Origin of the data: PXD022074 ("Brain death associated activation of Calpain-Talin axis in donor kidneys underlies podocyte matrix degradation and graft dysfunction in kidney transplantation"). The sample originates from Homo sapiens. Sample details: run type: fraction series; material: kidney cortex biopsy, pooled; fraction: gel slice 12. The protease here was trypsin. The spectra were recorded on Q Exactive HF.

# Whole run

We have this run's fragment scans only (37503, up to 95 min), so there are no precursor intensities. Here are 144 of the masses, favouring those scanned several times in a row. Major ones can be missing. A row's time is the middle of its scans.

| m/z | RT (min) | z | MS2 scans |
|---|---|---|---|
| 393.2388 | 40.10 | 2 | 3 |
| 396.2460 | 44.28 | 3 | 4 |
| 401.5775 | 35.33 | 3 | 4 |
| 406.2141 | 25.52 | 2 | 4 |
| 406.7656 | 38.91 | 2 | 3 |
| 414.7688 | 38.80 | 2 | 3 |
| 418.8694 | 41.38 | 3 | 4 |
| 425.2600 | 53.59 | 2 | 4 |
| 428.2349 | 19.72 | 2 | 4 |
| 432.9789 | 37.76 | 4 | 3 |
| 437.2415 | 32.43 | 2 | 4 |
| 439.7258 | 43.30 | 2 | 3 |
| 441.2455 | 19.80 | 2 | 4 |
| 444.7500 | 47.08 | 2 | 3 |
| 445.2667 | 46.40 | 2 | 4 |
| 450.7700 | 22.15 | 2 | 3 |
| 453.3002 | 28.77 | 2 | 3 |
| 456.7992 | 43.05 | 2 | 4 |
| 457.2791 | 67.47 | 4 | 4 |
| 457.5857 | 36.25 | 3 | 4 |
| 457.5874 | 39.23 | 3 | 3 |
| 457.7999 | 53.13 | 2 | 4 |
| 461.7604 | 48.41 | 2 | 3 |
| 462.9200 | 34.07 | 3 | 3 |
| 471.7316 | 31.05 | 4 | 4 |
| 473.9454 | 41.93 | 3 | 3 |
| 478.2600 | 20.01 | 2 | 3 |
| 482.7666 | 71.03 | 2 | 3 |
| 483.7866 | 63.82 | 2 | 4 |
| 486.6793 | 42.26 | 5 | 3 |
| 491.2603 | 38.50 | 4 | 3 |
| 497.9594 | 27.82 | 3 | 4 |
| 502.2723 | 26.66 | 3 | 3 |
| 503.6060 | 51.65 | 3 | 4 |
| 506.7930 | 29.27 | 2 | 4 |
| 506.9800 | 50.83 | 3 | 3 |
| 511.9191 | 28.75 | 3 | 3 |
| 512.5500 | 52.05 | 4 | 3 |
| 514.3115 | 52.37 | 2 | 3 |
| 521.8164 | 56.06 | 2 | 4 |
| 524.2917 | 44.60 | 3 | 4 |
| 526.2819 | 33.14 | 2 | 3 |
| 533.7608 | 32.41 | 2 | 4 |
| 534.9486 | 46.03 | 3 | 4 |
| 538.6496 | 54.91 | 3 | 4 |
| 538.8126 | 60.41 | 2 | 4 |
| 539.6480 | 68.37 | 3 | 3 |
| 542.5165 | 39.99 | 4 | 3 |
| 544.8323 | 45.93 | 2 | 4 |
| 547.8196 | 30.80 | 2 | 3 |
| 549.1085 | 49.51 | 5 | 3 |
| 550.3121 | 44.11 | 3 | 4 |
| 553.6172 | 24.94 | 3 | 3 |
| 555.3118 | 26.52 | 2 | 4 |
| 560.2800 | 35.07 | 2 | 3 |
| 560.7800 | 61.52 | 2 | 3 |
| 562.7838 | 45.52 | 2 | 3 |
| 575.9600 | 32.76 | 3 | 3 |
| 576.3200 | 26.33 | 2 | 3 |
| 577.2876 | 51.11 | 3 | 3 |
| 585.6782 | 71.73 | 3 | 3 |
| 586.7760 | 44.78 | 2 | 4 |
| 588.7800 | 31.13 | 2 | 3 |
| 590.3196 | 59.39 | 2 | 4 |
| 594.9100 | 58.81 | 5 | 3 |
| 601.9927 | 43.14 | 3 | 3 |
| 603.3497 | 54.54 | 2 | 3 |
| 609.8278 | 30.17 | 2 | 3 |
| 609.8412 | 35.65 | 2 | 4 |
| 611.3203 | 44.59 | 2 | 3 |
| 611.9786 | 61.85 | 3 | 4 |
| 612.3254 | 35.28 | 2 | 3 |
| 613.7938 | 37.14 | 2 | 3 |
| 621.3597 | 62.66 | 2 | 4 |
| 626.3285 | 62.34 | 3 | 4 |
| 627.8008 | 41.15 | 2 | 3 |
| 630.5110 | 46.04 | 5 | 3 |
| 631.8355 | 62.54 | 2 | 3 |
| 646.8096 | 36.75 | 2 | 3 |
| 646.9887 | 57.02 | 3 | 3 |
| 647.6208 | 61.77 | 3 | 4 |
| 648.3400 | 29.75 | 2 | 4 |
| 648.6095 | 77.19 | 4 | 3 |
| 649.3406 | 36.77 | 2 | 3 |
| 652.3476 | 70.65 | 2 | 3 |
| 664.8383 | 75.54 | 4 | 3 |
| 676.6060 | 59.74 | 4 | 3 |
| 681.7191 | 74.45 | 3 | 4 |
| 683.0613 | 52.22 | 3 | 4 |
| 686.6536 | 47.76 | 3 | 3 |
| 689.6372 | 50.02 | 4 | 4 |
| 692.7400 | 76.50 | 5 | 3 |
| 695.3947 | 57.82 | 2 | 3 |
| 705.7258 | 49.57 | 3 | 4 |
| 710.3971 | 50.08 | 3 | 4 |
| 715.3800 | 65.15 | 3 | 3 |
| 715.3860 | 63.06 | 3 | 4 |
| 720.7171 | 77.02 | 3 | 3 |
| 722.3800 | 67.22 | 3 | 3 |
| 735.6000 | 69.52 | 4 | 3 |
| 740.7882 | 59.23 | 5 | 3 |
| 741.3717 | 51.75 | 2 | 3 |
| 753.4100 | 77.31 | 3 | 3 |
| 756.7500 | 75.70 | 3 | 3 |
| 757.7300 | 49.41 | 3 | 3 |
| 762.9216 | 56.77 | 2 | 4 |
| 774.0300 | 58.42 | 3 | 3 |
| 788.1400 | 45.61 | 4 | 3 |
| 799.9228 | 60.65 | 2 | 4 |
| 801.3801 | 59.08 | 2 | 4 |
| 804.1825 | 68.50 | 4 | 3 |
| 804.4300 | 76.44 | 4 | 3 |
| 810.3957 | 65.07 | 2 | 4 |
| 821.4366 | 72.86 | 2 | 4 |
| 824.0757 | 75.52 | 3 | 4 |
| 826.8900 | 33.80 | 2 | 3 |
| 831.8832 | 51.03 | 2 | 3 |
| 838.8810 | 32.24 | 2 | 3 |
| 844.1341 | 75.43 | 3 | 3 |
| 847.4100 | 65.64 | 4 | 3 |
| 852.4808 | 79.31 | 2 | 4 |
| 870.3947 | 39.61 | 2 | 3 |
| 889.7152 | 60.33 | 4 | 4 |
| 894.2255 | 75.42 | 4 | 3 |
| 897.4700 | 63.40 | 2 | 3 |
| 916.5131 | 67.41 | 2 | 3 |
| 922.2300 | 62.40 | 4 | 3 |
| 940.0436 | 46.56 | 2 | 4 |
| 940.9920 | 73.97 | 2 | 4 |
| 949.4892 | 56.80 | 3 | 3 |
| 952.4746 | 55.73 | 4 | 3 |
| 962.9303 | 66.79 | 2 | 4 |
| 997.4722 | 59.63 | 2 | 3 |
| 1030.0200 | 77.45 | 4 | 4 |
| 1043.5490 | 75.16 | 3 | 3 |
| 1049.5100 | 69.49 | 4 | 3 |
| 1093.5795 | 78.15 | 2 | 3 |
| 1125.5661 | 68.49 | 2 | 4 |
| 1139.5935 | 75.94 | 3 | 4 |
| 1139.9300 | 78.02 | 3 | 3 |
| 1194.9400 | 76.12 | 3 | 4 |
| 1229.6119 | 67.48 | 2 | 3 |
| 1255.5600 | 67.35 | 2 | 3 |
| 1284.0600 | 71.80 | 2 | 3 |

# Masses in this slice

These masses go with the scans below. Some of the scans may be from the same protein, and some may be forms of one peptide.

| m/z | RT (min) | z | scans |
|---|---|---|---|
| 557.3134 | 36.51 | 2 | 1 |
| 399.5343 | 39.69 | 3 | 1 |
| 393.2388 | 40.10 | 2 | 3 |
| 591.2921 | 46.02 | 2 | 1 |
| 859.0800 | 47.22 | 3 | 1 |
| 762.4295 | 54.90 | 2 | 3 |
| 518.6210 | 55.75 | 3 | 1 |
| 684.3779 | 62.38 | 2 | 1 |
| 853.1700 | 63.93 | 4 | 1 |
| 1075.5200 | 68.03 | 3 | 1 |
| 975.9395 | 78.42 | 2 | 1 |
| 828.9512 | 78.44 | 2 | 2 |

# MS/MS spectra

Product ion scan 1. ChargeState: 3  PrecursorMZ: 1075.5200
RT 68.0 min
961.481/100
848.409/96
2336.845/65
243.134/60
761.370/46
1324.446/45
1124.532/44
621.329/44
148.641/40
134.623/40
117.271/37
Explained peaks: 761.370 -> y7, 848.409 -> y8, 961.481 -> y9, 243.134 -> b2, 621.329 -> y12-H2O++
Best match: ELMWNFRELSENSQQAANILSGAC[Carbamidomethyl]GLQR at M+2
Chance of being right: 25%
Not ruled out: ELM[Oxidation]WNFRELSENSQQAANVLSGAC[Carbamidomethyl]GLQR - 20%; ELMWNFRELSEN[Deamidated]SQQAANILSGAC[Carbamidomethyl]GLQR at M+1 - 5%
Protein: Acyl-coenzyme A synthetase ACSM2B, mitochondrial (ACSM2B, Q68CK6), if the peptide is right

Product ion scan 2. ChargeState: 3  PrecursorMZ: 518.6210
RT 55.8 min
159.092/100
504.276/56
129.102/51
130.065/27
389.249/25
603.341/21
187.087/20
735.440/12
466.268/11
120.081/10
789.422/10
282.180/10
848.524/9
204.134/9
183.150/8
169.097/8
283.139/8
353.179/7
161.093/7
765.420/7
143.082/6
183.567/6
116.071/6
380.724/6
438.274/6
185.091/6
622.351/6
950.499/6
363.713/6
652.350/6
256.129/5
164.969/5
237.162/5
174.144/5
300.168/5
Explained peaks: 204.134 -> y2, 389.249 -> y4, 504.276 -> y5, 603.341 -> y6, 789.422 -> y7, 466.268 -> b5, 765.420 -> b7, 129.102 -> y1-H2O, 183.150 -> a2, 169.097 -> int PA, 185.091 -> int PS, 256.129 -> int SPA, 282.180 -> int PAL, 300.168 -> int LW, 353.179 -> int PSPA, 159.092 -> Imm-W
Best match: LPSPALWWVN[Deamidated]GKGK
Chance of being right: 90%
Not ruled out: none close
Protein: Acyl-coenzyme A synthetase ACSM2B, mitochondrial (ACSM2B, Q68CK6) (or a close relative)

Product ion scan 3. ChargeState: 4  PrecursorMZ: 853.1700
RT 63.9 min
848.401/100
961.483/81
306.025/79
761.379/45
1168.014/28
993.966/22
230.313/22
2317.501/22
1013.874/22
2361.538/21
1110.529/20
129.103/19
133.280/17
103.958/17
Explained peaks: 761.379 -> y7, 848.401 -> y8, 961.483 -> y9, 1110.529 -> b19++, 993.966 -> y19-NH3++
Best match: GKELMWNFRELSENSQQAANILSGAC[Carbamidomethyl]GLQR at M+2
Chance of being right: 30%
Not ruled out: GKELM[Oxidation]WNFRELSENSQQAANVLSGAC[Carbamidomethyl]GLQR - 15%; GKELMWNFRELSENSQQAAN[Deamidated]ILSGAC[Carbamidomethyl]GLQR at M+1 - 5%
Protein: Acyl-coenzyme A synthetase ACSM2B, mitochondrial (ACSM2B, Q68CK6), if the peptide is right

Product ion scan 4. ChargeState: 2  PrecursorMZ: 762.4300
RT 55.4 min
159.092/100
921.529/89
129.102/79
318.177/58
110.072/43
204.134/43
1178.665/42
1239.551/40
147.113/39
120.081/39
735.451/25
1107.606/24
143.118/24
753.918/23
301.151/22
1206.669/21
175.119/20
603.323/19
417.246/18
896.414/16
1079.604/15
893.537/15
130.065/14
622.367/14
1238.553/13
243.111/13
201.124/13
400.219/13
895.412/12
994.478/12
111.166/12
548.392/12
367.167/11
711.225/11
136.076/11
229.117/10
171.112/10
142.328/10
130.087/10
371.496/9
Explained peaks: 147.113 -> y1, 204.134 -> y2, 318.177 -> y3, 417.246 -> y4, 603.323 -> y5, 622.367 -> b6, 735.451 -> b7, 921.529 -> b8, 1107.606 -> b9, 1206.669 -> b10, 129.102 -> y1-H2O, 130.087 -> y1-NH3, 301.151 -> y3-NH3, 400.219 -> y4-NH3, 893.537 -> a8, 753.918 -> p-NH3++, 159.092 -> Imm-W
Best match: RLPSPALWWVNGK
Chance of being right: 99%
Not ruled out: none close
Protein: Acyl-coenzyme A synthetase ACSM2B, mitochondrial (ACSM2B, Q68CK6) (or a close relative)

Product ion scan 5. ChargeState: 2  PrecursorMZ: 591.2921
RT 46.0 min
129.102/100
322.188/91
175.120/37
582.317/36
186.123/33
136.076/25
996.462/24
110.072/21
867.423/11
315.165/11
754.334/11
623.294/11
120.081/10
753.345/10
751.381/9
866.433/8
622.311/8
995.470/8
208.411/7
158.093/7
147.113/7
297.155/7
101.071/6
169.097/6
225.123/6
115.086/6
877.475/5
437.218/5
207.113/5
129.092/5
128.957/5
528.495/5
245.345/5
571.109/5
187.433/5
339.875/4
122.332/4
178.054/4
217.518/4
Explained peaks: 175.120 -> y1, 322.188 -> y2, 437.218 -> y3, 623.294 -> y4, 754.334 -> y5, 867.423 -> y6, 996.462 -> y7, 186.123 -> b2, 315.165 -> b3, 158.093 -> y1-NH3, 169.097 -> b2-NH3, 297.155 -> b3-H2O, 120.081 -> Imm-F
Best match: GKELMWN[Deamidated]FR
Chance of being right: 99%
Not ruled out: none close
Protein: Acyl-coenzyme A synthetase ACSM2B, mitochondrial (ACSM2B, Q68CK6) (or a close relative)

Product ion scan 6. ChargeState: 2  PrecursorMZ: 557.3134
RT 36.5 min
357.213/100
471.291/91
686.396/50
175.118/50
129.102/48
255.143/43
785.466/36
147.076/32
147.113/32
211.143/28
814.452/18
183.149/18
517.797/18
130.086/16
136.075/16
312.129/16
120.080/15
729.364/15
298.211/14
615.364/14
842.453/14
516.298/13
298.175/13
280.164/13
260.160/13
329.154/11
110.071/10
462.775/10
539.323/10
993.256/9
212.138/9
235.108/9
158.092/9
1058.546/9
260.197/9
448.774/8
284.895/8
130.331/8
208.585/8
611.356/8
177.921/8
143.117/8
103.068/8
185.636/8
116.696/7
Explained peaks: 175.118 -> y1, 516.298 -> y4, 615.364 -> y5, 686.396 -> y6, 785.466 -> y7, 471.291 -> y8++, 329.154 -> b3, 729.364 -> b7, 842.453 -> b8, 158.092 -> y1-NH3, 255.143 -> y2-NH3, 462.775 -> y8-NH3++, 312.129 -> b3-NH3, 814.452 -> a8, 183.149 -> int LP-CO, 211.143 -> int LP
Best match: GDRVAVMLPR
Chance of being right: 99%
Not ruled out: none close
Protein: Acyl-coenzyme A synthetase ACSM2B, mitochondrial (ACSM2B, Q68CK6)

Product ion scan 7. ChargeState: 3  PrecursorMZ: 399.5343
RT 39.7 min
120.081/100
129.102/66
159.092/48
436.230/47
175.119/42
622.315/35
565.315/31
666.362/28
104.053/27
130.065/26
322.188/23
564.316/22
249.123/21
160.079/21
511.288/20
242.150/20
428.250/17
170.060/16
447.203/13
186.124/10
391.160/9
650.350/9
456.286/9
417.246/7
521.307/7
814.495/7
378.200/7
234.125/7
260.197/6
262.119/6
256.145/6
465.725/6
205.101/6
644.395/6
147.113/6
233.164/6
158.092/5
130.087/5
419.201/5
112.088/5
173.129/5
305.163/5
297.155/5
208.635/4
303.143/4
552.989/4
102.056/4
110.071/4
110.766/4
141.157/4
Against scan 5, the neutral mass is about 15.01 Da heavier. Recurring here: that scan's b2, y1 and y2.
Explained peaks: 175.119 -> y1, 322.188 -> y2, 436.230 -> y3, 622.315 -> y4, 186.124 -> b2, 428.250 -> b4, 158.092 -> y1-NH3, 305.163 -> y2-NH3, 419.201 -> y3-NH3, 303.143 -> y4-NH3++, 297.155 -> b3-H2O, 511.288 -> b5-CH4SO, 378.200 -> p-CH4SO+++, 234.125 -> int NF-CO, 262.119 -> int NF, 447.203 -> int LM[Oxidation]W, 102.056 -> Imm-E, 104.053 -> Imm-M, 112.088 -> Imm-R-NH3, 120.081 -> Imm-F, 159.092 -> Imm-W
Best match: GKELM[Oxidation]WNFR
Chance of being right: 99%
Not ruled out: none close
Protein: Acyl-coenzyme A synthetase ACSM2B, mitochondrial (ACSM2B, Q68CK6) (or a close relative)

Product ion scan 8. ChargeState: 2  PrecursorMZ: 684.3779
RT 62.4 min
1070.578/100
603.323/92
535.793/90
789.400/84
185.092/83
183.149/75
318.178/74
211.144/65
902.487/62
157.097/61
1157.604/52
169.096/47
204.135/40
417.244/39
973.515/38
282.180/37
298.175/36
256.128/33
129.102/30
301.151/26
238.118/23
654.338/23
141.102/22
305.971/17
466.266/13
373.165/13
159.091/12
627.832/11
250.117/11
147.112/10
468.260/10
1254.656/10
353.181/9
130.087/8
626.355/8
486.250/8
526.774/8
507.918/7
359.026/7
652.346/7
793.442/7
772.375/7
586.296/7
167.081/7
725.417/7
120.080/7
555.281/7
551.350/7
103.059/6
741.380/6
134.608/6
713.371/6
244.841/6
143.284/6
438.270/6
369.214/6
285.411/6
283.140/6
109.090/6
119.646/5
Compared with scan 4, the neutral mass is about 156.10 Da lighter. Shared peaks include scan 4's y1, y2, y3, y4 and y5. Moved by the same mass: that scan's b6 to 466.266 (b5 here).
Explained peaks: 147.112 -> y1, 204.135 -> y2, 318.178 -> y3, 417.244 -> y4, 603.323 -> y5, 789.400 -> y6, 902.487 -> y7, 973.515 -> y8, 1070.578 -> y9, 535.793 -> y9++, 1157.604 -> y10, 1254.656 -> y11, 627.832 -> y11++, 211.144 -> b2, 298.175 -> b3, 466.266 -> b5, 129.102 -> y1-H2O, 130.087 -> y1-NH3, 301.151 -> y3-NH3, 586.296 -> y5-NH3, 772.375 -> y6-NH3, 183.149 -> a2, 438.270 -> a5, 141.102 -> int PA-CO, 157.097 -> int PS-CO, 167.081 -> int PS-H2O, 169.096 -> int PA, 185.092 -> int PS, 238.118 -> int SPA-H2O, 256.128 -> int SPA, 282.180 -> int PAL, 353.181 -> int PSPA, 369.214 -> int SPAL, 373.165 -> int WW, 468.260 -> int PALW, 486.250 -> int LWW, 652.346 -> int PSPALW, 654.338 -> int PALWW, 159.091 -> Imm-W
Best match: LPSPALWWVNGK
Chance of being right: 99%
Not ruled out: none close
Protein: Acyl-coenzyme A synthetase ACSM2B, mitochondrial (ACSM2B, Q68CK6) (or a close relative)

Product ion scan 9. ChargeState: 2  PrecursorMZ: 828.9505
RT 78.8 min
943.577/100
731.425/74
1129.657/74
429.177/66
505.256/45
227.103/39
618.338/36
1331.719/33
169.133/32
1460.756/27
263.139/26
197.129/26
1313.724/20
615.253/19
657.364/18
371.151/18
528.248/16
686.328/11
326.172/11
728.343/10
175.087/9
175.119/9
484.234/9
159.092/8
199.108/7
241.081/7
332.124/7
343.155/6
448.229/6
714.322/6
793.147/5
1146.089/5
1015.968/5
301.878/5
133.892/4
Explained peaks: 175.119 -> y1, 448.229 -> y3, 505.256 -> y4, 618.338 -> y5, 731.425 -> y6, 943.577 -> y8, 1129.657 -> y9, 1331.719 -> y10, 1460.756 -> y11, 197.129 -> b2, 326.172 -> b3, 528.248 -> b4, 714.322 -> b5, 169.133 -> a2, 686.328 -> a5, 199.108 -> int PE-CO, 227.103 -> int PE, 332.124 -> int EW[Oxidation], 429.177 -> int PEW[Oxidation], 615.253 -> int PEW[Oxidation]W, 728.343 -> int PEW[Oxidation]WL, 159.092 -> Imm-W
Best match: VPEW[Oxidation]WLVILGC[Carbamidomethyl]IR
Chance of being right: 90%
Not ruled out: none close
Protein: Acyl-coenzyme A synthetase ACSM2B, mitochondrial (ACSM2B, Q68CK6) (or a close relative)

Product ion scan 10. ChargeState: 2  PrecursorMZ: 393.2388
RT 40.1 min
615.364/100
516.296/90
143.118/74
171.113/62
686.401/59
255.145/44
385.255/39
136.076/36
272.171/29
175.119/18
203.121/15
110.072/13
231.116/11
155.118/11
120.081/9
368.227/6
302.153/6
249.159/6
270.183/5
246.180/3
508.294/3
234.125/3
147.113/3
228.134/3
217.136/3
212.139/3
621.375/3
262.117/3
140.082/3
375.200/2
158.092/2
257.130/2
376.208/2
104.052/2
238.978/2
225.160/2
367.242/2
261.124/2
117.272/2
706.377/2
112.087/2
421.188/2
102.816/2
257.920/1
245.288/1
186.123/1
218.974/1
Against scan 6, this peptide measures about 328.15 Da lighter. The peaks in common include scan 6's y1, y4, y5 and y6.
Explained peaks: 175.119 -> y1, 272.171 -> y2, 385.255 -> y3, 516.296 -> y4, 615.364 -> y5, 686.401 -> y6, 171.113 -> b2, 270.183 -> b3, 158.092 -> y1-NH3, 255.145 -> y2-NH3, 367.242 -> y3-H2O, 368.227 -> y3-NH3, 143.118 -> a2, 203.121 -> int VM-CO, 231.116 -> int VM, 302.153 -> int AVM, 104.052 -> Imm-M, 112.087 -> Imm-R-NH3
Best match: VAVMLPR
Chance of being right: 99%
Not ruled out: none close
Protein: Acyl-coenzyme A synthetase ACSM2B, mitochondrial (ACSM2B, Q68CK6)

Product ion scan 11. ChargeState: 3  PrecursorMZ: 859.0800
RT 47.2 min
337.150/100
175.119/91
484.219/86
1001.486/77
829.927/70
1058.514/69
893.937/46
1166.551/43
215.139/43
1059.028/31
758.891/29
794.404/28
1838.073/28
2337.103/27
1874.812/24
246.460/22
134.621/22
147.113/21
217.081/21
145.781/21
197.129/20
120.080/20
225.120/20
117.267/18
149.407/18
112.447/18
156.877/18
Explained peaks: 175.119 -> y1, 758.891 -> y14++, 794.404 -> y15++, 829.927 -> y16++, 893.937 -> y17++, 1001.486 -> y19++, 1058.514 -> y20++, 1166.551 -> y22++, 225.120 -> b2-H2O, 215.139 -> a2, 217.081 -> int SE
Best match: ELSENSQQAANILSGAC[Carbamidomethyl]GLQRGDR at M+1
Chance of being right: 90%
Not ruled out: none close
Protein: Acyl-coenzyme A synthetase ACSM2B, mitochondrial (ACSM2B, Q68CK6)

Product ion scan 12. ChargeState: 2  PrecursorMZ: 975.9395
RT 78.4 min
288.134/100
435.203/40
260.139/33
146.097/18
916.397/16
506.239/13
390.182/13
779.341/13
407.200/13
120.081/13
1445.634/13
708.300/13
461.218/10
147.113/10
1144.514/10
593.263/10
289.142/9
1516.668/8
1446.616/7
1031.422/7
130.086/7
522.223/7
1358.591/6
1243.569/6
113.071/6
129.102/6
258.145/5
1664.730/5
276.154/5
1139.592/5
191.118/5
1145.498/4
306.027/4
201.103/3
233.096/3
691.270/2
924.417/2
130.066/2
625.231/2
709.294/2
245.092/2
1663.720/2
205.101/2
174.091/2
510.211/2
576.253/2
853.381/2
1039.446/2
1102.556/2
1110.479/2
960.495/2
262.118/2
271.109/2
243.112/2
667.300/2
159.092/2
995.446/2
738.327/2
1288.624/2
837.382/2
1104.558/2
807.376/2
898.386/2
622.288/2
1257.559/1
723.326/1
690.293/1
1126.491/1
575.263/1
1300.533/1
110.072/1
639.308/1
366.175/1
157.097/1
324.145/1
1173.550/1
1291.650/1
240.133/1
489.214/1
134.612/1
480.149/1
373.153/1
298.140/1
Explained peaks: 147.113 -> y1, 276.154 -> y2, 407.200 -> y3, 522.223 -> y4, 779.341 -> y6, 916.397 -> y7, 1031.422 -> y8, 1144.514 -> y9, 1243.569 -> y10, 622.288 -> y10++, 1445.634 -> y12, 723.326 -> y12++, 1516.668 -> y13, 1663.720 -> y14, 174.091 -> b1, 288.134 -> b2, 435.203 -> b3, 506.239 -> b4, 593.263 -> b5, 708.300 -> b6, 807.376 -> b7, 1358.591 -> b11, 129.102 -> y1-H2O, 130.086 -> y1-NH3, 258.145 -> y2-H2O, 898.386 -> y7-H2O, 1126.491 -> y9-H2O, 271.109 -> b2-NH3, 489.214 -> b4-NH3, 575.263 -> b5-H2O, 576.253 -> b5-NH3, 690.293 -> b6-H2O, 691.270 -> b6-NH3, 146.097 -> a1, 260.139 -> a2, 262.118 -> int NF, 324.145 -> int HW, 366.175 -> int LDH, 373.153 -> int WAD, 510.211 -> int DHWA, 110.072 -> Imm-H, 120.081 -> Imm-F, 159.092 -> Imm-W
Best match: [Delta:H(2)C(2)]-FNFASDVLDHWADMEK
Chance of being right: 90%
Not ruled out: none close
Protein: Acyl-coenzyme A synthetase ACSM2B, mitochondrial (ACSM2B, Q68CK6) (or a close relative)

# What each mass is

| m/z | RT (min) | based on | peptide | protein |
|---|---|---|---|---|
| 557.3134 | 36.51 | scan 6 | GDRVAVMLPR | ACSM2B |
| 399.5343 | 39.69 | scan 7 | GKELM[Oxidation]WNFR | ACSM2B (or a close relative) |
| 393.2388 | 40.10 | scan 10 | VAVMLPR | ACSM2B |
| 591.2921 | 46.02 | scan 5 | GKELMWN[Deamidated]FR | ACSM2B (or a close relative) |
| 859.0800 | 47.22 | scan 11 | ELSENSQQAANILSGAC[Carbamidomethyl]GLQRGDR at M+1 | ACSM2B |
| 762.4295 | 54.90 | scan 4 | RLPSPALWWVNGK | ACSM2B (or a close relative) |
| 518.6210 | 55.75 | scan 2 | LPSPALWWVN[Deamidated]GKGK | ACSM2B (or a close relative) |
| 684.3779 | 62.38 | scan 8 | LPSPALWWVNGK | ACSM2B (or a close relative) |
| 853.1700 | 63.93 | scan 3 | GKELMWNFRELSENSQQAANILSGAC[Carbamidomethyl]GLQR at M+2 (only a guess) | ACSM2B, if the peptide is right |
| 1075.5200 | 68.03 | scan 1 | ELMWNFRELSENSQQAANILSGAC[Carbamidomethyl]GLQR at M+2 (only a guess) | ACSM2B, if the peptide is right |
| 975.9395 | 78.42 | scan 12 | [Delta:H(2)C(2)]-FNFASDVLDHWADMEK | ACSM2B (or a close relative) |
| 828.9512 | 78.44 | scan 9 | VPEW[Oxidation]WLVILGC[Carbamidomethyl]IR | ACSM2B (or a close relative) |

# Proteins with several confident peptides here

- Scans 2, 4, 5, 6, 7, 8, 9, 10, 11 and 12: 9 peptides of Acyl-coenzyme A synthetase ACSM2B, mitochondrial (ACSM2B, Q68CK6). These scans cover residues 44-59 and 63-128 of its 577 residues. 6 of the peptides could also come from a close relative. Scans 1 and 3 may belong here too.